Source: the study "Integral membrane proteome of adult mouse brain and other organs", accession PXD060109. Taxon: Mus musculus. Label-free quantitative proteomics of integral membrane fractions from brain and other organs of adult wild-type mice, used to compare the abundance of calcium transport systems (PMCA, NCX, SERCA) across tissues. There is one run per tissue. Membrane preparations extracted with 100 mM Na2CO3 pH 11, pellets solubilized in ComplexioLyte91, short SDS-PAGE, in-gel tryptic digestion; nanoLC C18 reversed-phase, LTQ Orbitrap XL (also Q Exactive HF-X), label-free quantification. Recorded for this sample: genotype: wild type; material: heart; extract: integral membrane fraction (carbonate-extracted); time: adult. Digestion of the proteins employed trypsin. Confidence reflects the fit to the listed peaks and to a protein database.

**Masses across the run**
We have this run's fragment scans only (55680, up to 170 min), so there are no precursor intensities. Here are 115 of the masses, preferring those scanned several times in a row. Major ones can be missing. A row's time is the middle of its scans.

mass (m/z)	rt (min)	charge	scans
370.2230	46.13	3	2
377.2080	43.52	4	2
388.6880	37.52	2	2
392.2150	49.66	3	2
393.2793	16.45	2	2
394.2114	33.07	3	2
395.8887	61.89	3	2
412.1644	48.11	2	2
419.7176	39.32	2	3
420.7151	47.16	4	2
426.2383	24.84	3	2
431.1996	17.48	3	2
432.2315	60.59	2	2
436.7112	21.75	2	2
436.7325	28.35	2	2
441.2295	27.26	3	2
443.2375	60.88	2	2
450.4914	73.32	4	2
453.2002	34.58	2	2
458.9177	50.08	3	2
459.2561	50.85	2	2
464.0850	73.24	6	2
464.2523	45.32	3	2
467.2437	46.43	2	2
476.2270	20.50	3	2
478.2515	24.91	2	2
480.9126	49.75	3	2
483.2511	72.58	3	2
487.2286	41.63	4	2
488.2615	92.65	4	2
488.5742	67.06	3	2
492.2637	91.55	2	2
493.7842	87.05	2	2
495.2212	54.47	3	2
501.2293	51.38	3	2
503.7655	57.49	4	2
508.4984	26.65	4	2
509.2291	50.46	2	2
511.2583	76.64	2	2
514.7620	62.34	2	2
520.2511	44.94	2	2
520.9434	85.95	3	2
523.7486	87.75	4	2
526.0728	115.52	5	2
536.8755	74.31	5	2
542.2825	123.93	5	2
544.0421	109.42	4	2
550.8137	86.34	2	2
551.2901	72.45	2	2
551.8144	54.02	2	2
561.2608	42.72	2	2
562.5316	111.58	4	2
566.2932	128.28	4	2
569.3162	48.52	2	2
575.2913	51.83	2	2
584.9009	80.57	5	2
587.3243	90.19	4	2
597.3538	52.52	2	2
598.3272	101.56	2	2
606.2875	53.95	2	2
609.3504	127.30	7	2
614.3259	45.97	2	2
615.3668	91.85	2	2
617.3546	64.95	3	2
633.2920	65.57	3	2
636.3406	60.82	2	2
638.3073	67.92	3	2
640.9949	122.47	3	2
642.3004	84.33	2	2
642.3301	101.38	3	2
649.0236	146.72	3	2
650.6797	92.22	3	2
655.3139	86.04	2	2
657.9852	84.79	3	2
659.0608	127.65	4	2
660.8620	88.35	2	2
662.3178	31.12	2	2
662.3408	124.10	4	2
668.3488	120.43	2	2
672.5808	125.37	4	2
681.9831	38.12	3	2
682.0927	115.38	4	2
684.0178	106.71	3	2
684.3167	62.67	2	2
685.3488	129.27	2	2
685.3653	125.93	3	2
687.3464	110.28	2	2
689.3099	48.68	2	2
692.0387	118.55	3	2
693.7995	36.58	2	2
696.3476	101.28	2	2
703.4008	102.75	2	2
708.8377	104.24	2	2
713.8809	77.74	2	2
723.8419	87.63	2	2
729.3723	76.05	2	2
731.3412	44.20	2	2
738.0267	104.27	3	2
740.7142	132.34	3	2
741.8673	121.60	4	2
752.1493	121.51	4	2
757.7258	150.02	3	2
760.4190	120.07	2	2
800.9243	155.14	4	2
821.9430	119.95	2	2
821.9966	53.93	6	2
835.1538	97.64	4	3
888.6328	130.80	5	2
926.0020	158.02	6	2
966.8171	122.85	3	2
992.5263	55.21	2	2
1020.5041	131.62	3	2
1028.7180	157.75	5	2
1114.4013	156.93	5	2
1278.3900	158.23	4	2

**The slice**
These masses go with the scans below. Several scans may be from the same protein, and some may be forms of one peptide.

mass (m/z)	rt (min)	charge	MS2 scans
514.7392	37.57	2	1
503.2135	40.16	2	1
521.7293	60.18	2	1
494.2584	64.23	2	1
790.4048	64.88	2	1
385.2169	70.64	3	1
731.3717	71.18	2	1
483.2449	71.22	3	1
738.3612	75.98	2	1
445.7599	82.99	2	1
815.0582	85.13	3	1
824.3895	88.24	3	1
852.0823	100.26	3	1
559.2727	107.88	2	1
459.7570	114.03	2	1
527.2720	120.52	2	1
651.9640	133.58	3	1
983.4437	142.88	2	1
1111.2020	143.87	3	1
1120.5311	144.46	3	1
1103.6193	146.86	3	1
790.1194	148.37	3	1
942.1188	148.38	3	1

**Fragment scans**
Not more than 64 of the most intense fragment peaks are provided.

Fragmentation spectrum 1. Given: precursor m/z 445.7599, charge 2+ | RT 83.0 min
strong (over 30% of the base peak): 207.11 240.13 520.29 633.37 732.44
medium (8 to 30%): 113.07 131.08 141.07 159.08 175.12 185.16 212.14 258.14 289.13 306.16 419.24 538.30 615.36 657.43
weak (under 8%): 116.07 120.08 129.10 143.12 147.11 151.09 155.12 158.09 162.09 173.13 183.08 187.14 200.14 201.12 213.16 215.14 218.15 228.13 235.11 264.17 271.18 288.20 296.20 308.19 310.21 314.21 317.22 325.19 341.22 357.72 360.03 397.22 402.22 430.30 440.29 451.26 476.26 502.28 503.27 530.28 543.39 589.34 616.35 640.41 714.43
Annotation: 175.12 [y1 +R] | 306.16 [y2 +M] | 419.24 [y3 +L] | 520.29 [y4 +T] | 633.37 [y5 +L] | 732.44 [y6 +V] | 159.08 [b2 +GT] | 258.14 [b3 +V] | 158.09 [y1-17] | 289.13 [y2-17] | 402.22 [y3-17] | 502.28 [y4-18] | 503.27 [y4-17] | 615.36 [y5-18] | 308.19 [y5-18^2+] | 714.43 [y6-18] | 357.72 [y6-18^2+] | 141.07 [b2-18] | 240.13 [b3-18] | 131.08 [a2] | 173.13 [int TV-28] | 185.16 [int VL-28] | 187.14 [int LT-28] | 201.12 [int TV] | 213.16 [int VL] | 215.14 [int LT] | 296.20 [int TVL-18] | 314.21 [int TVL]
Peptide candidates:
1) GTVLTLMR - very strong, 99%
From: Mitochondrial carnitine/acylcarnitine carrier protein (Slc25a20, Q9Z2Z6)
Probable second peptide in the scan: SFNLIVAK, charge 2, m/z 446.27; its peaks: 147.11 [y1] | 218.15 [y2] | 235.11 [b2] | 317.22 [y3] | 430.30 [y4] | 543.39 [y5] | 657.43 [y6]

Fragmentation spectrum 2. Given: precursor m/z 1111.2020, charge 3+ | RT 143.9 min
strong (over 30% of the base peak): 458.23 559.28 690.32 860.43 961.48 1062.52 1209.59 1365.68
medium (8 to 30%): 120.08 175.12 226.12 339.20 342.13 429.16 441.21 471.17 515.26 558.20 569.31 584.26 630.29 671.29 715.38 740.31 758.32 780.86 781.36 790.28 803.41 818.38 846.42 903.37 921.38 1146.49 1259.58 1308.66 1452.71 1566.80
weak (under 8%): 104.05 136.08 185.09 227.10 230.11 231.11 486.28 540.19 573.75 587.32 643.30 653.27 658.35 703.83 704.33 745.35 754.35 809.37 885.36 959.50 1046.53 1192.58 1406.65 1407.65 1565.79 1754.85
Annotation: 175.12 [y1 +R] | 458.23 [y4 +PGE] | 559.28 [y5 +T] | 690.32 [y6 +M] | 803.41 [y7 +I] | 860.43 [y8 +G] | 961.48 [y9 +T] | 1062.52 [y10 +T] | 1209.59 [y11 +F] | 1308.66 [y12 +V] | 1365.68 [y13 +G] | 1452.71 [y14 +S] | 1565.79 [y15 +L] | 185.09 [b2 +SP] | 429.16 [b4 +ED] | 558.20 [b5 +E] | 671.29 [b6 +L] | 758.32 [b7 +S] | 921.38 [b8 +Y] | 1146.49 [b10 +PQ] | 1259.58 [b11 +L] | 1406.65 [b12 +F] | 441.21 [y4-17] | 540.19 [b5-18] | 653.27 [b6-18] | 740.31 [b7-18] | 903.37 [b8-18] | 643.30 [a6] | 226.12 [int PQ] | 227.10 [int PE] | 230.11 [int TAG] | 339.20 [int PQL] | 342.13 [int PED] | 471.17 [int PEDE] | 584.26 [int PEDEL] | 587.32 [int PQLFT] | 658.35 [int PQLFTA] | 104.05 [Imm-M] | 120.08 [Imm-F] | 136.08 [Imm-Y] | 1407.65 [b12 13C] | 1566.80 [y15 13C]
Peptide candidates:
1) SPEDELSYPQLFTAGMLSGVFTTGIMTPGER - very strong, 99%
From: Mitochondrial carnitine/acylcarnitine carrier protein (Slc25a20, Q9Z2Z6)

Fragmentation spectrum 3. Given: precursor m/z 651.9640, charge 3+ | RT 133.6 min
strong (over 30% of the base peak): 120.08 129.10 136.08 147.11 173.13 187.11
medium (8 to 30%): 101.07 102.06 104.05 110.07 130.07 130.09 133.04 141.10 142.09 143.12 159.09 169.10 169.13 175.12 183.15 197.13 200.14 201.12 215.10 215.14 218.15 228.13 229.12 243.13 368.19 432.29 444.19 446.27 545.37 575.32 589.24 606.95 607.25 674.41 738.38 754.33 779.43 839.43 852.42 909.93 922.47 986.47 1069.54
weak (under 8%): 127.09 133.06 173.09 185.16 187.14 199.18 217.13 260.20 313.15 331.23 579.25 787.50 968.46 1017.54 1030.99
Annotation: 147.11 [y1 +K] | 260.20 [y2 +L] | 446.27 [y3 +W] | 575.32 [y4 +E] | 738.38 [y5 +Y] | 839.43 [y6 +T] | 986.47 [y7 +M(ox)] | 215.10 [b2 +DV] | 129.10 [y1-18] | 130.09 [y1-17] | 922.47 [y7-64] | 968.46 [y7-18] | 1069.54 [y8-64] | 187.11 [a2] | 313.15 [int PASG] | 444.19 [int PASGM] | 607.25 [int PASGMY] | 102.06 [Imm-E] | 104.05 [Imm-M] | 120.08 [Imm-F] | 136.08 [Imm-Y] | 159.09 [Imm-W]
Peptide candidates:
1) DVPASGMYFM(ox)TYEWLK - very strong, 98%
From: Mitochondrial carnitine/acylcarnitine carrier protein (Slc25a20, Q9Z2Z6)

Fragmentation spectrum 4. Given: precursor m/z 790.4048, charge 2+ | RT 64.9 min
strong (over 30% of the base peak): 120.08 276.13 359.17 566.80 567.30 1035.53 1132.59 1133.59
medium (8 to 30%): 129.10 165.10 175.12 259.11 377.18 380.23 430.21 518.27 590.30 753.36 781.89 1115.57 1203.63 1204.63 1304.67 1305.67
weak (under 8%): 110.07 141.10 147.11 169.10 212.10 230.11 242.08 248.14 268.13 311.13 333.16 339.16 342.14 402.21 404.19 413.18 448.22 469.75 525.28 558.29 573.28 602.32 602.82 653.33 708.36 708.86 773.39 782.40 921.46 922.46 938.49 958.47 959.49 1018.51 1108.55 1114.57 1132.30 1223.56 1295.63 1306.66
Annotation: 175.12 [y1 +R] | 590.30 [y5] | 753.36 [y6 +Y] | 938.49 [y8 +GK] | 469.75 [y8^2+] | 1035.53 [y9 +P] | 518.27 [y9^2+] | 1132.59 [y10 +P] | 566.80 [y10^2+] | 1203.63 [y11 +A] | 602.32 [y11^2+] | 1304.67 [y12 +T] | 276.13 [b2 +FQ] | 377.18 [b3 +T] | 448.22 [b4 +A] | 573.28 [y5-17] | 921.46 [y8-17] | 1018.51 [y9-17] | 1115.57 [y10-17] | 708.36 [y13-17^2+] | 259.11 [b2-17] | 359.17 [b3-18] | 430.21 [b4-18] | 248.14 [a2] | 781.89 [prec-17^2+] | 141.10 [int AP-28] | 169.10 [int AP] | 212.10 [int PN] | 230.11 [int QT] | 380.23 [int PPGK] | 120.08 [Imm-F] | 567.30 [y10^2+ 13C] | 708.86 [y13-17^2+ 13C] | 922.46 [y8-17 13C] | 1133.59 [y10 13C] | 1305.67 [y12 13C]
Peptide candidates:
1) FQTAPPGKYPNGFR - very strong, 99%
From: Mitochondrial carnitine/acylcarnitine carrier protein (Slc25a20, Q9Z2Z6)

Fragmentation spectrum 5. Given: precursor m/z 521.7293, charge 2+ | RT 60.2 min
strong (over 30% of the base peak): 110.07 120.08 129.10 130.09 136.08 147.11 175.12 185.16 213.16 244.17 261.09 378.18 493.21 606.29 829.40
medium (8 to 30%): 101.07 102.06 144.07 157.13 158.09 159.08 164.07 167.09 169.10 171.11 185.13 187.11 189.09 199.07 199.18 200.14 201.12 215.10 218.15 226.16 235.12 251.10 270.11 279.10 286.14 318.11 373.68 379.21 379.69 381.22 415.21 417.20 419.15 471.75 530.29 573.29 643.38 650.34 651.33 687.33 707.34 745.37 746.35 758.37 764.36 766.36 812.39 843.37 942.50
Annotation: 147.11 [y1 +K] | 218.15 [y2 +A] | 378.18 [y3 +C(cam)] | 493.21 [y4 +D] | 606.29 [y5 +L] | 707.34 [y6 +T] | 764.36 [y7 +G] | 279.10 [b2 +(fo)-YS] | 129.10 [y1-18] | 130.09 [y1-17] | 200.14 [y2-18] | 201.12 [y2-17] | 746.35 [y7-18] | 373.68 [y7-18^2+] | 417.20 [y8-18^2+] | 261.09 [b2-18] | 318.11 [b3-18] | 419.15 [b4-18] | 164.07 [a1] | 251.10 [a2] | 136.08 [Imm-Y]
Peptide candidates:
1) (fo)-YSGTLDC(cam)AK - weak, 55%
2) YS(fo)GTLDC(cam)AK - very weak, 35%
From: Mitochondrial carnitine/acylcarnitine carrier protein (Slc25a20, Q9Z2Z6)

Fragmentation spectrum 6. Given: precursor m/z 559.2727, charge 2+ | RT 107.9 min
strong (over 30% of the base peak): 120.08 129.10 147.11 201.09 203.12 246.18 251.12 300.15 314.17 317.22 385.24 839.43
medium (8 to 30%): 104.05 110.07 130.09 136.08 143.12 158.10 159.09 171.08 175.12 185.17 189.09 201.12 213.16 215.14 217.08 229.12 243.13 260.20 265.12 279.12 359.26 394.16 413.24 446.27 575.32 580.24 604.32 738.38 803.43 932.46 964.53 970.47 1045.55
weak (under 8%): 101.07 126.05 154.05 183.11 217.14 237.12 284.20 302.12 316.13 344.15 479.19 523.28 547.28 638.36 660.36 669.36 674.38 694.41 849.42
Against scan 3, the neutral mass is about 836.34 Da lighter. Shared peaks include scan 3's y1, y2, y3, y4, y5 and y6.
Annotation: 147.11 [y1 +K] | 260.20 [y2 +L] | 446.27 [y3 +W] | 575.32 [y4 +E] | 738.38 [y5 +Y] | 839.43 [y6 +T] | 970.47 [y7 +M] | 279.12 [b2 +FM] | 129.10 [y1-18] | 130.09 [y1-17] | 251.12 [a2] | 394.16 [int TYE] | 479.19 [int YEW] | 580.24 [int TYEW] | 104.05 [Imm-M] | 120.08 [Imm-F] | 136.08 [Imm-Y] | 159.09 [Imm-W]
Peptide candidates:
1) FMTYEWLK - very strong, 99%
From: Mitochondrial carnitine/acylcarnitine carrier protein (Slc25a20, Q9Z2Z6)

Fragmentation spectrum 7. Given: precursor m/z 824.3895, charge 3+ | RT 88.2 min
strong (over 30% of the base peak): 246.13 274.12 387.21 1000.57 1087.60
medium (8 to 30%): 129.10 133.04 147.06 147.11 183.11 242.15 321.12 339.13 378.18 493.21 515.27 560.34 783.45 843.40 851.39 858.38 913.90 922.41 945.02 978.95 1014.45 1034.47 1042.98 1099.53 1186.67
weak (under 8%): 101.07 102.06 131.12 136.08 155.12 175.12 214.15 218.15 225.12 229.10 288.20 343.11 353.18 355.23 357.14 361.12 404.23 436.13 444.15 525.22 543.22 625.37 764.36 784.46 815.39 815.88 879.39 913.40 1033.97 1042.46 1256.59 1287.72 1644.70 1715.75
Annotation: 147.11 [y1 +K] | 218.15 [y2 +A] | 378.18 [y3 +C(cam)] | 493.21 [y4 +D] | 764.36 [y7 +GTL] | 851.39 [y8 +S] | 1014.45 [y9 +Y] | 1256.59 [y11 +NK] | 1644.70 [y15] | 1715.75 [y16 +A] | 858.38 [y16^2+] | 922.41 [y17^2+ +Q] | 978.95 [y18^2+ +I] | 1042.98 [y19^2+ +Q] | 1099.53 [y20^2+ +L] | 274.12 [b2 +C(cam)L] | 387.21 [b3 +L] | 515.27 [b4 +Q] | 129.10 [y1-18] | 913.40 [y17-18^2+] | 913.90 [y17-17^2+] | 1033.97 [y19-18^2+] | 1034.47 [y19-17^2+] | 133.04 [a1] | 246.13 [a2] | 214.15 [int LQ-28] | 242.15 [int LQ] | 355.23 [int LLQ] | 101.07 [Imm-Q] | 102.06 [Imm-E] | 136.08 [Imm-Y]
Peptide candidates:
1) C(cam)LLQIQASS(fo)GENKYSGTLDC(cam)AK - weak, 45%
2) C(cam)LLQIQAS(fo)SGENKYSGTLDC(cam)AK - weak, 45%
From: Mitochondrial carnitine/acylcarnitine carrier protein (Slc25a20, Q9Z2Z6)

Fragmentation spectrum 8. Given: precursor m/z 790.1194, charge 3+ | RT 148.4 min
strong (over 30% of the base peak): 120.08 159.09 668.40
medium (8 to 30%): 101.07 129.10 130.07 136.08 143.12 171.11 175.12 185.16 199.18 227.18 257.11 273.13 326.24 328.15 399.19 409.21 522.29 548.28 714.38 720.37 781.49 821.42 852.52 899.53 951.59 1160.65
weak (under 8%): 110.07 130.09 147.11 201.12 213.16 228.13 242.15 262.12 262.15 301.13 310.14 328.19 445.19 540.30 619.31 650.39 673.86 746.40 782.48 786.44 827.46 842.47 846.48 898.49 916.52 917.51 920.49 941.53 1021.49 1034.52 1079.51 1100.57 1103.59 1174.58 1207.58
Annotation: 147.11 [y1 +K] | 668.40 [y6] | 781.49 [y7 +I] | 852.52 [y8 +A] | 951.59 [y9 +V] | 227.18 [b2 +IL] | 326.24 [b3 +V] | 786.44 [b9] | 899.53 [b10 +I] | 1160.65 [b12 +FN] | 129.10 [y1-18] | 130.09 [y1-17] | 650.39 [y6-18] | 199.18 [a2] | 143.12 [int VA-28] | 171.11 [int VA] | 185.16 [int LV-28] | 213.16 [int LV] | 228.13 [int VAG] | 242.15 [int AGI] | 262.12 [int FN] | 273.13 [int NW-28] | 301.13 [int NW] | 310.14 [int PPD] | 328.19 [int DVL] | 409.21 [int PPDV] | 522.29 [int PPDVL] | 120.08 [Imm-F] | 159.09 [Imm-W]
Peptide candidates:
1) ILVAGGFAGIFNWAVAIPPDVLK - strong, 90%
From: Mitochondrial carnitine/acylcarnitine carrier protein (Slc25a20, Q9Z2Z6)

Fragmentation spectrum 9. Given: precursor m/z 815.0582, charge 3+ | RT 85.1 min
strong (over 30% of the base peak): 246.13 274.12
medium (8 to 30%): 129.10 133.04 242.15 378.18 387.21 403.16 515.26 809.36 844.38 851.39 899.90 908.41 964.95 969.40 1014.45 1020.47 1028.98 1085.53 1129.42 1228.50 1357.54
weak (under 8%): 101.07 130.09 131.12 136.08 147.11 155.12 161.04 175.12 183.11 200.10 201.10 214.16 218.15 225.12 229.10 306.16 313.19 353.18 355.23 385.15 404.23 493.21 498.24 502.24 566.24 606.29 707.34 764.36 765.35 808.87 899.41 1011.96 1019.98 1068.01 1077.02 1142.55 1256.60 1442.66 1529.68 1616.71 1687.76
Annotation: 147.11 [y1 +K] | 218.15 [y2 +A] | 378.18 [y3 +C(cam)] | 493.21 [y4 +D] | 606.29 [y5 +L] | 707.34 [y6 +T] | 764.36 [y7 +G] | 851.39 [y8 +S] | 1014.45 [y9 +Y] | 1142.55 [y10 +K] | 1256.60 [y11 +N] | 1442.66 [y13 +GE] | 1529.68 [y14 +S] | 765.35 [y14^2+] | 1616.71 [y15 +S] | 808.87 [y15^2+] | 1687.76 [y16 +A] | 844.38 [y16^2+] | 908.41 [y17^2+ +Q] | 964.95 [y18^2+ +I] | 1028.98 [y19^2+ +Q] | 1085.53 [y20^2+ +L] | 274.12 [b2 +C(cam)L] | 387.21 [b3 +L] | 515.26 [b4 +Q] | 129.10 [y1-18] | 130.09 [y1-17] | 899.41 [y17-18^2+] | 899.90 [y17-17^2+] | 1019.98 [y19-18^2+] | 1020.47 [y19-17^2+] | 1077.02 [y20-17^2+] | 498.24 [b4-17] | 133.04 [a1] | 246.13 [a2] | 200.10 [int QA] | 214.16 [int LQ-28] | 242.15 [int LQ] | 313.19 [int IQA] | 355.23 [int LLQ] | 101.07 [Imm-Q] | 136.08 [Imm-Y] | 809.36 [y15^2+ 13C]
Peptide candidates:
1) C(cam)LLQIQASSGENKYSGTLDC(cam)AK - very strong, 99%
From: Mitochondrial carnitine/acylcarnitine carrier protein (Slc25a20, Q9Z2Z6)

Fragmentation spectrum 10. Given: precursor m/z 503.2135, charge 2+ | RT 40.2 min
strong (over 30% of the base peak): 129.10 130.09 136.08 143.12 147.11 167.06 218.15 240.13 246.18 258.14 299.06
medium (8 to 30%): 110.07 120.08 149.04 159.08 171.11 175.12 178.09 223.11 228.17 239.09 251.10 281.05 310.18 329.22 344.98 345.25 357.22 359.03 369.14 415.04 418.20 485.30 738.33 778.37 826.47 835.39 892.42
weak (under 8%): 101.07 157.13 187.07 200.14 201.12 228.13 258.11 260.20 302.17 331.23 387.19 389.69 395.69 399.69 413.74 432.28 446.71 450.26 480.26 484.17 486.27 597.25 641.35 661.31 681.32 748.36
Annotation: 147.11 [y1 +K] | 218.15 [y2 +A] | 369.14 [y3 +C(triox)] | 484.17 [y4 +D] | 597.25 [y5 +L] | 251.10 [b2 +YS] | 129.10 [y1-18] | 130.09 [y1-17] | 200.14 [y2-18] | 201.12 [y2-17] | 223.11 [a2] | 387.19 [int GTLD] | 136.08 [Imm-Y]
Peptide candidates:
1) YSGTLDC(triox)AK - strong, 90%
From: Mitochondrial carnitine/acylcarnitine carrier protein (Slc25a20, Q9Z2Z6)

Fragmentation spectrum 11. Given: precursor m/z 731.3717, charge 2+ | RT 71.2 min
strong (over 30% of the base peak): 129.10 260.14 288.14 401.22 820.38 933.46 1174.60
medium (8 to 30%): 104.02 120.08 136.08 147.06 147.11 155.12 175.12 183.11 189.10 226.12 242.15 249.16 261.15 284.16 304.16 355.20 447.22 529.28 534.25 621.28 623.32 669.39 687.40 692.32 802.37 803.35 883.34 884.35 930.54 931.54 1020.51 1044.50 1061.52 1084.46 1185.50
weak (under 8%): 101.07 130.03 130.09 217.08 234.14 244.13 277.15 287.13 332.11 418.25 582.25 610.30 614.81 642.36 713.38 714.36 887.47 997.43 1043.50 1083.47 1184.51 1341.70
Annotation: 147.11 [y1 +K] | 261.15 [y2 +N] | 447.22 [y4 +GE] | 534.25 [y5 +S] | 621.28 [y6 +S] | 692.32 [y7 +A] | 820.38 [y8 +Q] | 933.46 [y9 +I] | 1061.52 [y10 +Q] | 1174.60 [y11 +L] | 288.14 [b2 +C(pam)L] | 401.22 [b3 +L] | 529.28 [b4 +Q] | 642.36 [b5 +I] | 129.10 [y1-18] | 130.09 [y1-17] | 244.13 [y2-17] | 802.37 [y8-18] | 803.35 [y8-17] | 1043.50 [y10-18] | 1044.50 [y10-17] | 147.06 [a1] | 260.14 [a2] | 242.15 [int LQ] | 287.13 [int QAS] | 101.07 [Imm-Q]
Peptide candidates:
1) C(pam)LLQIQASSGENK - moderate, 70%
From: Mitochondrial carnitine/acylcarnitine carrier protein (Slc25a20, Q9Z2Z6), if the peptide is right

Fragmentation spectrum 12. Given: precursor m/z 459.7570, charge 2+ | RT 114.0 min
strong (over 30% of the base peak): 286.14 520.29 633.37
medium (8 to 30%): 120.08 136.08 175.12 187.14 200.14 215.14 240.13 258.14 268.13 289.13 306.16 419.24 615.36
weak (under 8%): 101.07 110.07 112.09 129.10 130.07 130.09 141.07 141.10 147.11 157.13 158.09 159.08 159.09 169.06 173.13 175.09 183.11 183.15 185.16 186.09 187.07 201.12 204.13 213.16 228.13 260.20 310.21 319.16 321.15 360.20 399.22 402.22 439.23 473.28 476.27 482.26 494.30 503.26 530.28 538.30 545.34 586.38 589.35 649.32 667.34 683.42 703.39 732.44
Relative to scan 1, this peptide measures about 27.99 Da heavier. The peaks in common include that scan's y1, y2, y3, y4, y5 and y6. Moved by the same mass: scan 1's b2 to 187.07, b3 to 286.14.
Annotation: 175.12 [y1 +R] | 306.16 [y2 +M] | 419.24 [y3 +L] | 520.29 [y4 +T] | 633.37 [y5 +L] | 732.44 [y6 +V] | 187.07 [b2 +(fo)-GT] | 286.14 [b3 +V] | 399.22 [b4 +L] | 158.09 [y1-17] | 289.13 [y2-17] | 402.22 [y3-17] | 503.26 [y4-17] | 615.36 [y5-18] | 169.06 [b2-18] | 268.13 [b3-18] | 482.26 [b5-18] | 159.08 [a2] | 258.14 [a3] | 173.13 [int TV-28] | 183.11 [int TV-18] | 185.16 [int VL-28] | 187.14 [int LT-28] | 201.12 [int TV] | 213.16 [int VL] | 215.14 [int LT] | 112.09 [Imm-R-17]
Peptide candidates:
1) (fo)-GTVLTLMR - moderate, 70%
2) GT(fo)VLTLMR - very weak, 20%
From: Mitochondrial carnitine/acylcarnitine carrier protein (Slc25a20, Q9Z2Z6)

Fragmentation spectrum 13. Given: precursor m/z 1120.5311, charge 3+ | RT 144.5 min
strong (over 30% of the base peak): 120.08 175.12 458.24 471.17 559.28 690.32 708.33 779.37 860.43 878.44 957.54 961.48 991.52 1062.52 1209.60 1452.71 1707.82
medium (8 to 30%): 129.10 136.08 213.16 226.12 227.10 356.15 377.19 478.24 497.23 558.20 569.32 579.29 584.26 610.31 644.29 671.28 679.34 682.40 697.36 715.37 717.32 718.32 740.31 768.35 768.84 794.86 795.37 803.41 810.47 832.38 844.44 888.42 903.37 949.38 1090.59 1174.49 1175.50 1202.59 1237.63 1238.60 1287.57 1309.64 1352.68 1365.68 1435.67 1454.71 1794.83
Annotation: 175.12 [y1 +R] | 458.24 [y4 +PGE] | 559.28 [y5 +T] | 690.32 [y6 +M] | 803.41 [y7 +I] | 860.43 [y8 +G] | 961.48 [y9 +T] | 1062.52 [y10 +T] | 1209.60 [y11 +F] | 1365.68 [y13 +GV] | 1452.71 [y14 +S] | 558.20 [b5] | 949.38 [b8 +LS(fo)Y] | 1174.49 [b10 +PQ] | 1287.57 [b11 +L] | 226.12 [int PQ] | 227.10 [int PE] | 471.17 [int PEDE] | 584.26 [int PEDEL] | 120.08 [Imm-F] | 136.08 [Imm-Y] | 1175.50 [b10 13C]
Peptide candidates:
1) SPEDELS(fo)YPQLFTAGMLSGVFTTGIMTPGER - weak, 50%
From: Mitochondrial carnitine/acylcarnitine carrier protein (Slc25a20, Q9Z2Z6), if the peptide is right

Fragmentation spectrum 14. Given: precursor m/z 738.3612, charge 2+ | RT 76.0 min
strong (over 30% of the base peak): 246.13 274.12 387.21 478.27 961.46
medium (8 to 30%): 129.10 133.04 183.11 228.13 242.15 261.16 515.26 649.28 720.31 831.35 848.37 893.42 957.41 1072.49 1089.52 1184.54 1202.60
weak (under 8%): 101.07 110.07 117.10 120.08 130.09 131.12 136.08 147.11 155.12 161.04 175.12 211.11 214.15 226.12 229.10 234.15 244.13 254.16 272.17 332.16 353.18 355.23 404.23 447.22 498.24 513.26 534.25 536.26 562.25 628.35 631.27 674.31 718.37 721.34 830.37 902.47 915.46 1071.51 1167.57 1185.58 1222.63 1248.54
Compared with scan 9, this peptide measures about 967.44 Da lighter. Shared peaks include scan 9's b2, b3, b4 and y1. Moved by the same mass: that scan's y15 to 649.28 (y6 here), y16 to 720.31 (y7 here).
Annotation: 147.11 [y1 +K] | 261.16 [y2 +N] | 447.22 [y4 +GE] | 534.25 [y5 +S] | 649.28 [y6 +S(fo)] | 720.31 [y7 +A] | 848.37 [y8 +Q] | 961.46 [y9 +I] | 1089.52 [y10 +Q] | 1202.60 [y11 +L] | 274.12 [b2 +C(cam)L] | 387.21 [b3 +L] | 515.26 [b4 +Q] | 628.35 [b5 +I] | 129.10 [y1-18] | 130.09 [y1-17] | 244.13 [y2-17] | 631.27 [y6-18] | 830.37 [y8-18] | 831.35 [y8-17] | 1071.51 [y10-18] | 1072.49 [y10-17] | 536.26 [y10-18^2+] | 1185.58 [y11-17] | 498.24 [b4-17] | 133.04 [a1] | 246.13 [a2] | 214.15 [int LQ-28] | 242.15 [int LQ] | 355.23 [int LLQ] | 101.07 [Imm-Q]
Peptide candidates:
1) C(cam)LLQIQAS(fo)SGENK - weak, 60%
2) C(cam)LLQIQASS(fo)GENK - very weak, 25%
From: Mitochondrial carnitine/acylcarnitine carrier protein (Slc25a20, Q9Z2Z6)

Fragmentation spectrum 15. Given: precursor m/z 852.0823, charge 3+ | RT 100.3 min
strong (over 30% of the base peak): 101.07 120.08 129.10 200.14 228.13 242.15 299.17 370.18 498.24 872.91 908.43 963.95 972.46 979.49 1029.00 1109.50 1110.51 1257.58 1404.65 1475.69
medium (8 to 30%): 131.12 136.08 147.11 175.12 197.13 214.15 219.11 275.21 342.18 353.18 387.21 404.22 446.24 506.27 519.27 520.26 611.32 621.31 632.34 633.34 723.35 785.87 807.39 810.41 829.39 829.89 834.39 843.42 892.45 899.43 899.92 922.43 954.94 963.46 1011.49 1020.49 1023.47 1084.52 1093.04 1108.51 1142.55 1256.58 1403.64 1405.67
Annotation: 147.11 [y1 +K] | 275.21 [y2 +K] | 506.27 [y4 +C(cam)A] | 621.31 [y5 +D] | 892.45 [y8 +GTL] | 979.49 [y9 +S] | 1142.55 [y10 +Y] | 785.87 [y14^2+] | 829.39 [y15^2+ +S] | 872.91 [y16^2+ +S] | 908.43 [y17^2+ +A] | 972.46 [y18^2+ +Q] | 1029.00 [y19^2+ +I] | 1093.04 [y20^2+ +Q] | 370.18 [b3 +C(pyrocam)LL] | 498.24 [b4 +Q] | 611.32 [b5 +I] | 810.41 [b7 +QA] | 129.10 [y1-18] | 899.43 [y17-18^2+] | 899.92 [y17-17^2+] | 963.46 [y18-18^2+] | 963.95 [y18-17^2+] | 1020.49 [y19-17^2+] | 1084.52 [y20-17^2+] | 342.18 [a3] | 200.14 [int AK] | 214.15 [int LQ-28] | 242.15 [int LQ] | 101.07 [Imm-Q] | 136.08 [Imm-Y]
Peptide candidates:
1) C(pyrocam)LLQIQASSGENKYSGTLDC(cam)AKK - moderate, 70%
From: Mitochondrial carnitine/acylcarnitine carrier protein (Slc25a20, Q9Z2Z6), if the peptide is right

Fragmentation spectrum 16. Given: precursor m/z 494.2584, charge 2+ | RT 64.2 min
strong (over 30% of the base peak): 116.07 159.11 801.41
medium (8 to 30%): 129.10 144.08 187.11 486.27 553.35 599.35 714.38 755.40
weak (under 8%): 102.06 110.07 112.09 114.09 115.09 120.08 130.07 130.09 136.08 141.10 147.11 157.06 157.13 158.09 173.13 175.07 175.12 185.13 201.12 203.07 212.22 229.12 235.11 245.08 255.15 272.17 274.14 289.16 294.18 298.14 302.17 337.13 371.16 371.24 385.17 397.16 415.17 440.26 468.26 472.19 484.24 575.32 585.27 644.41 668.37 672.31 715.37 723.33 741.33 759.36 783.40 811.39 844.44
Annotation: 175.12 [y1 +R] | 272.17 [y2 +P] | 371.24 [y3 +V] | 486.27 [y4 +S(fo)] | 599.35 [y5 +L] | 714.38 [y6 +D] | 801.41 [y7 +S] | 187.11 [b2 +SV] | 274.14 [b3 +S] | 158.09 [y1-17] | 255.15 [y2-17] | 468.26 [y4-18] | 783.40 [y7-18] | 371.16 [b4-18] | 484.24 [b5-18] | 159.11 [a2] | 175.07 [int SD-28] | 201.12 [int DL-28] | 203.07 [int SD] | 229.12 [int DL] | 112.09 [Imm-R-17]
Peptide candidates:
1) SVSDLS(fo)VPR - strong, 90%
From: Mitochondrial carnitine/acylcarnitine carrier protein (Slc25a20, Q9Z2Z6)

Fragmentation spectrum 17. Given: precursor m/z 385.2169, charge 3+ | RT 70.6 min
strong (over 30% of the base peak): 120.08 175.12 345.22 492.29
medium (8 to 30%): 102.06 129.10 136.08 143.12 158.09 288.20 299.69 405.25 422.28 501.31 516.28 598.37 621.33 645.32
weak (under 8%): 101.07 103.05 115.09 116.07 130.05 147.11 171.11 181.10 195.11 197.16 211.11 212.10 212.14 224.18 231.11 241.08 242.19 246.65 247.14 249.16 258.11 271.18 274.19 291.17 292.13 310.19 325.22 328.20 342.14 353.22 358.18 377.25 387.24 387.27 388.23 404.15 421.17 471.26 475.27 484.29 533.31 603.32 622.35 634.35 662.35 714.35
Annotation: 175.12 [y1 +R] | 288.20 [y2 +I] | 345.22 [y3 +G] | 492.29 [y4 +F] | 246.65 [y4^2+] | 621.33 [y5 +E] | 242.19 [b2 +KL] | 405.25 [b3 +Y] | 533.31 [b4 +Q] | 662.35 [b5 +E] | 158.09 [y1-17] | 271.18 [y2-17] | 328.20 [y3-17] | 475.27 [y4-17] | 603.32 [y5-18] | 224.18 [b2-18] | 387.24 [b3-18] | 388.23 [b3-17] | 516.28 [b4-17] | 645.32 [b5-17] | 377.25 [a3] | 634.35 [a5] | 143.12 [int GI-28] | 171.11 [int GI] | 258.11 [int QE] | 292.13 [int YQ] | 421.17 [int YQE] | 101.07 [Imm-Q] | 102.06 [Imm-E] | 120.08 [Imm-F] | 136.08 [Imm-Y]
Peptide candidates:
1) KLYQEFGIR - very strong, 99%
From: Mitochondrial carnitine/acylcarnitine carrier protein (Slc25a20, Q9Z2Z6)

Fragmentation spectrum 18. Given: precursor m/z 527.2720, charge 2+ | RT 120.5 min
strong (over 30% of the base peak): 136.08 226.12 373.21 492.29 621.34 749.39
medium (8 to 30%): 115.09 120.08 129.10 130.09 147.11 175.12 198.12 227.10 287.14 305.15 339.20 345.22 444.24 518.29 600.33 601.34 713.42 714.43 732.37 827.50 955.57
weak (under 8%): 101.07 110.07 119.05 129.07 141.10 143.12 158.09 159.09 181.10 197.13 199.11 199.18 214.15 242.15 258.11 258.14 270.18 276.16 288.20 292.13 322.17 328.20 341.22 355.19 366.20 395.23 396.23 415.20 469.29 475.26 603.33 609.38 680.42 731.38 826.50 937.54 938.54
Compared with scan 17, this peptide measures about 100.10 Da lighter. Recurring here: scan 17's y1, y2, y3, y4 and y5. Shifted by that mass: scan 17's b3 to 305.15 (b2 here).
Annotation: 175.12 [y1 +R] | 288.20 [y2 +I] | 345.22 [y3 +G] | 492.29 [y4 +F] | 621.34 [y5 +E] | 749.39 [y6 +Q] | 305.15 [b2 +(fo)-LY] | 158.09 [y1-17] | 328.20 [y3-17] | 475.26 [y4-17] | 603.33 [y5-18] | 731.38 [y6-18] | 732.37 [y6-17] | 366.20 [y6-18^2+] | 287.14 [b2-18] | 415.20 [b3-18] | 292.13 [int YQ] | 101.07 [Imm-Q] | 120.08 [Imm-F] | 136.08 [Imm-Y]
Peptide candidates:
1) (fo)-LYQEFGIR - strong, 85%
From: Mitochondrial carnitine/acylcarnitine carrier protein (Slc25a20, Q9Z2Z6)

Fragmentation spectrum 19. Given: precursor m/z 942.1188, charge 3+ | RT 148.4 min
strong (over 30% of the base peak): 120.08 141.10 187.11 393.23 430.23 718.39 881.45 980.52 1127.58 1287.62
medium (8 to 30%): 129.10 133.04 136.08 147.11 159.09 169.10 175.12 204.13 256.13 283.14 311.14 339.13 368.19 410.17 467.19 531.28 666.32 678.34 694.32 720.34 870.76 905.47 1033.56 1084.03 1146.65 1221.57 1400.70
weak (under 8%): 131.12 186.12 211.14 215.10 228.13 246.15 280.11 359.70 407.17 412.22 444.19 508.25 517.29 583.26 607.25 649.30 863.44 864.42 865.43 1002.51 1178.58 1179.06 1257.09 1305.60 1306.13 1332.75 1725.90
Annotation: 147.11 [y1 +K] | 204.13 [y2 +G] | 430.23 [y4 +PE] | 531.28 [y5 +T] | 678.34 [y6 +F] | 905.47 [y8 +NL] | 1033.56 [y9 +K] | 517.29 [y9^2+] | 1146.65 [y10 +L] | 1332.75 [y11 +W] | 1725.90 [y14 +TYE] | 863.44 [y14^2+] | 1002.51 [y16^2+ +FM] | 1084.03 [y17^2+ +Y] | 1221.57 [y20^2+ +SGM] | 1257.09 [y21^2+ +A] | 1305.60 [y22^2+ +P] | 870.76 [y22^3+] | 215.10 [b2 +DV] | 129.10 [y1-18] | 186.12 [y2-18] | 412.22 [y4-18] | 187.11 [a2] | 256.13 [int PAS] | 444.19 [int PASGM] | 607.25 [int PASGMY] | 120.08 [Imm-F] | 136.08 [Imm-Y] | 159.09 [Imm-W]
Peptide candidates:
1) DVPASGMYFMTYEWLKNLFTPEGK - very strong, 99%
From: Mitochondrial carnitine/acylcarnitine carrier protein (Slc25a20, Q9Z2Z6)

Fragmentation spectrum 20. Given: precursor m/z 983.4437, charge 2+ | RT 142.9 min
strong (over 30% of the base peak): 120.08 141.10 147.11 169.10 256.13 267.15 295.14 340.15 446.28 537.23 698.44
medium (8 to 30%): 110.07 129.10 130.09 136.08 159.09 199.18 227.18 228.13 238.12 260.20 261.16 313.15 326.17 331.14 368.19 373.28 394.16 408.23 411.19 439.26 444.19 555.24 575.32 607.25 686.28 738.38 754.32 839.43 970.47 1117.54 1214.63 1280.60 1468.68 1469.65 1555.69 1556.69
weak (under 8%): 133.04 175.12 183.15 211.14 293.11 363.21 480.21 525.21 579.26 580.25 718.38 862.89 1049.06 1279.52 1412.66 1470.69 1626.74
Against scan 3, this peptide measures about 12.00 Da heavier. Shared peaks include that scan's y1, y2, y3, y4, y5 and y6.
Annotation: 147.11 [y1 +K] | 260.20 [y2 +L] | 446.28 [y3 +W] | 575.32 [y4 +E] | 738.38 [y5 +Y] | 839.43 [y6 +T] | 970.47 [y7 +M] | 1117.54 [y8 +F] | 1280.60 [y9 +Y] | 1468.68 [y11 +GM] | 1555.69 [y12 +S] | 1626.74 [y13 +A] | 340.15 [b3 +(fo)-DVP] | 411.19 [b4 +A] | 555.24 [b6 +SG] | 686.28 [b7 +M] | 129.10 [y1-18] | 130.09 [y1-17] | 480.21 [b5-18] | 537.23 [b6-18] | 141.10 [int PA-28] | 169.10 [int PA] | 238.12 [int PAS-18] | 256.13 [int PAS] | 293.11 [int YE] | 313.15 [int PASG] | 394.16 [int TYE] | 607.25 [int PASGMY] | 120.08 [Imm-F] | 136.08 [Imm-Y] | 159.09 [Imm-W] | 1556.69 [y12 13C]
Peptide candidates:
1) (fo)-DVPASGMYFMTYEWLK - strong, 90%
From: Mitochondrial carnitine/acylcarnitine carrier protein (Slc25a20, Q9Z2Z6)

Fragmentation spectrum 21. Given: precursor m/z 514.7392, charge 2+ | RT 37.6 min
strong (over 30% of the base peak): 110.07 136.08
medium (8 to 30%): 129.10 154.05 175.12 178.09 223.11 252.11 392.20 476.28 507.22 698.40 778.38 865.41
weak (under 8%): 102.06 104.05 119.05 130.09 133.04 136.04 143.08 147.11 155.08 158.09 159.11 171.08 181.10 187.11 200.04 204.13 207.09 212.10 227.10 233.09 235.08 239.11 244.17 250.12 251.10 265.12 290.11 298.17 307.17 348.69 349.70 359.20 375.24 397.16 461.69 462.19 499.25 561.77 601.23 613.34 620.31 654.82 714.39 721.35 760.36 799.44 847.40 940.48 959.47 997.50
Compared with scan 10, this peptide measures about 23.05 Da heavier. Shared peaks include scan 10's b2 and y1. Moved by the same mass: that scan's y3 to 392.20, y4 to 507.22, y5 to 620.31.
Annotation: 147.11 [y1 +K] | 392.20 [y3 +C(pam)A] | 507.22 [y4 +D] | 620.31 [y5 +L] | 721.35 [y6 +T] | 778.38 [y7 +G] | 865.41 [y8 +S] | 251.10 [b2 +YS] | 129.10 [y1-18] | 130.09 [y1-17] | 760.36 [y7-18] | 847.40 [y8-18] | 233.09 [b2-18] | 290.11 [b3-18] | 223.11 [a2] | 136.08 [Imm-Y]
Peptide candidates:
1) YSGTLDC(pam)AK - moderate, 75%
From: Mitochondrial carnitine/acylcarnitine carrier protein (Slc25a20, Q9Z2Z6), if the peptide is right

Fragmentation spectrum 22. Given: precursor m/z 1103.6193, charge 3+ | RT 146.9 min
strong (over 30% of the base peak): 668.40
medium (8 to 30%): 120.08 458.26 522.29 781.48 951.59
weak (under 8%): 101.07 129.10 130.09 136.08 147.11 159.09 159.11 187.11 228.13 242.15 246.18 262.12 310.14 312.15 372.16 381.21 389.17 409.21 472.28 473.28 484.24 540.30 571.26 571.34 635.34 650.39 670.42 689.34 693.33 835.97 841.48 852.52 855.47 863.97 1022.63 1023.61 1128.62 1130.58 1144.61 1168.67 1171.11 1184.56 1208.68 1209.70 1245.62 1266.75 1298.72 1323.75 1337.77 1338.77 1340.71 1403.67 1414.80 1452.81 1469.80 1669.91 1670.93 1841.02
Compared with scan 8, the neutral mass is about 940.50 Da heavier. Recurring here: that scan's y1, y6, y7, y8 and y9. Shifted by that mass: that scan's b3 to 1266.75 (b12 here).
Annotation: 147.11 [y1 +K] | 571.34 [y5] | 668.40 [y6 +P] | 781.48 [y7 +I] | 852.52 [y8 +A] | 951.59 [y9 +V] | 1022.63 [y10 +A] | 1208.68 [y11 +W] | 1469.80 [y13 +FN] | 187.11 [b2 +SV] | 389.17 [b4 +SD] | 1266.75 [b12] | 1337.77 [b13 +A] | 1669.91 [b17] | 863.97 [b18^2+ +G] | 129.10 [y1-18] | 130.09 [y1-17] | 650.39 [y6-18] | 1452.81 [y13-17] | 1841.02 [y17-17] | 484.24 [b5-18] | 855.47 [b18-17^2+] | 1171.11 [b23-17^2+] | 159.11 [a2] | 228.13 [int VAG] | 242.15 [int AGI] | 262.12 [int FN] | 310.14 [int PPD] | 312.15 [int PDV] | 372.16 [int NWA] | 409.21 [int PPDV] | 522.29 [int PPDVL] | 120.08 [Imm-F] | 159.09 [Imm-W] | 1338.77 [b13 13C]
Peptide candidates:
1) SVSDLSVPRILVAGGFAGIFNWAVAIPPDVLK - strong, 90%
From: Mitochondrial carnitine/acylcarnitine carrier protein (Slc25a20, Q9Z2Z6)
Probable second peptide in the scan: ASLDRPFTDLESAFYSIVGLSSLGVQVPDVK, charge 3, m/z 1104.25; its peaks: 246.18 [y2] | 458.26 [y4] | 841.48 [y8] | 1245.62 [b11] | 1403.67 [b13]

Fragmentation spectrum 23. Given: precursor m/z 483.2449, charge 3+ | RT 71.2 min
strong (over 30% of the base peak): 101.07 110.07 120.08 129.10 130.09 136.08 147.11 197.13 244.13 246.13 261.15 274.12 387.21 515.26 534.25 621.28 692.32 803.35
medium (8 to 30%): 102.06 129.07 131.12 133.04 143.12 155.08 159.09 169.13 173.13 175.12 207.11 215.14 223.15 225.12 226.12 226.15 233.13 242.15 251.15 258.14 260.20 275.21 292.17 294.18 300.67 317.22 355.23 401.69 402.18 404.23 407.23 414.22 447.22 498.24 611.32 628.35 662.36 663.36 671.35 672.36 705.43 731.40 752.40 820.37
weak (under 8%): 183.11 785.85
Compared with scan 9, this peptide measures about 995.44 Da lighter. The peaks in common include that scan's b2, b3, b4 and y1. Moved by the same mass: that scan's y11 to 261.15 (y2 here), y13 to 447.22 (y4 here), y14 to 534.25 (y5 here), y16 to 692.32 (y7 here).
Annotation: 147.11 [y1 +K] | 261.15 [y2 +N] | 447.22 [y4 +GE] | 534.25 [y5 +S] | 621.28 [y6 +S] | 692.32 [y7 +A] | 820.37 [y8 +Q] | 274.12 [b2 +C(cam)L] | 387.21 [b3 +L] | 515.26 [b4 +Q] | 628.35 [b5 +I] | 129.10 [y1-18] | 130.09 [y1-17] | 244.13 [y2-17] | 803.35 [y8-17] | 401.69 [y8-18^2+] | 402.18 [y8-17^2+] | 498.24 [b4-17] | 611.32 [b5-17] | 133.04 [a1] | 246.13 [a2] | 242.15 [int LQ] | 355.23 [int LLQ] | 101.07 [Imm-Q] | 102.06 [Imm-E]
Peptide candidates:
1) C(cam)LLQIQASSGENK - very strong, 99%
From: Mitochondrial carnitine/acylcarnitine carrier protein (Slc25a20, Q9Z2Z6)

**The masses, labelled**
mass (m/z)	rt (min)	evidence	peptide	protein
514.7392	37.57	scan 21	YSGTLDC(pam)AK (uncertain)	Slc25a20, if the peptide is right
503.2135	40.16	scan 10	YSGTLDC(triox)AK	Slc25a20
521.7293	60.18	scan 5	(fo)-YSGTLDC(cam)AK (site uncertain)	Slc25a20
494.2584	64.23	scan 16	SVSDLS(fo)VPR	Slc25a20
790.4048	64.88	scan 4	FQTAPPGKYPNGFR	Slc25a20
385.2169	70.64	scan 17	KLYQEFGIR	Slc25a20
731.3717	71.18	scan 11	C(pam)LLQIQASSGENK (uncertain)	Slc25a20, if the peptide is right
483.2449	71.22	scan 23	C(cam)LLQIQASSGENK	Slc25a20
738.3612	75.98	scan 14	C(cam)LLQIQAS(fo)SGENK (site uncertain)	Slc25a20
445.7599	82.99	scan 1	GTVLTLMR	Slc25a20
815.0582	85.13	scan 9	C(cam)LLQIQASSGENKYSGTLDC(cam)AK	Slc25a20
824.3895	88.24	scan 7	C(cam)LLQIQASS(fo)GENKYSGTLDC(cam)AK (site uncertain)	Slc25a20
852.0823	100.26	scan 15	C(pyrocam)LLQIQASSGENKYSGTLDC(cam)AKK (uncertain)	Slc25a20, if the peptide is right
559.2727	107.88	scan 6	FMTYEWLK	Slc25a20
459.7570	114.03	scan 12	(fo)-GTVLTLMR (site uncertain)	Slc25a20
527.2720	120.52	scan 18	(fo)-LYQEFGIR	Slc25a20
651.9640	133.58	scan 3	DVPASGMYFM(ox)TYEWLK	Slc25a20
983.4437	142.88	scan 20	(fo)-DVPASGMYFMTYEWLK	Slc25a20
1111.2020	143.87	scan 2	SPEDELSYPQLFTAGMLSGVFTTGIMTPGER	Slc25a20
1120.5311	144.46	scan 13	SPEDELS(fo)YPQLFTAGMLSGVFTTGIMTPGER (only a guess)	Slc25a20, if the peptide is right
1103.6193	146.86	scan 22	SVSDLSVPRILVAGGFAGIFNWAVAIPPDVLK	Slc25a20
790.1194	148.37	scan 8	ILVAGGFAGIFNWAVAIPPDVLK	Slc25a20
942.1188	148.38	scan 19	DVPASGMYFMTYEWLKNLFTPEGK	Slc25a20

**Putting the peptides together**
- Scans 1, 2, 3, 4, 5, 6, 7, 8, 9, 10, 12, 14, 16, 17, 18, 19, 20, 22 and 23: 14 peptides of Mitochondrial carnitine/acylcarnitine carrier protein (Slc25a20, Q9Z2Z6). These scans cover residues 103-133, 136-166, 171-234 and 237-250 of its 301 residues. Scans 11, 13, 15 and 21 may belong here too.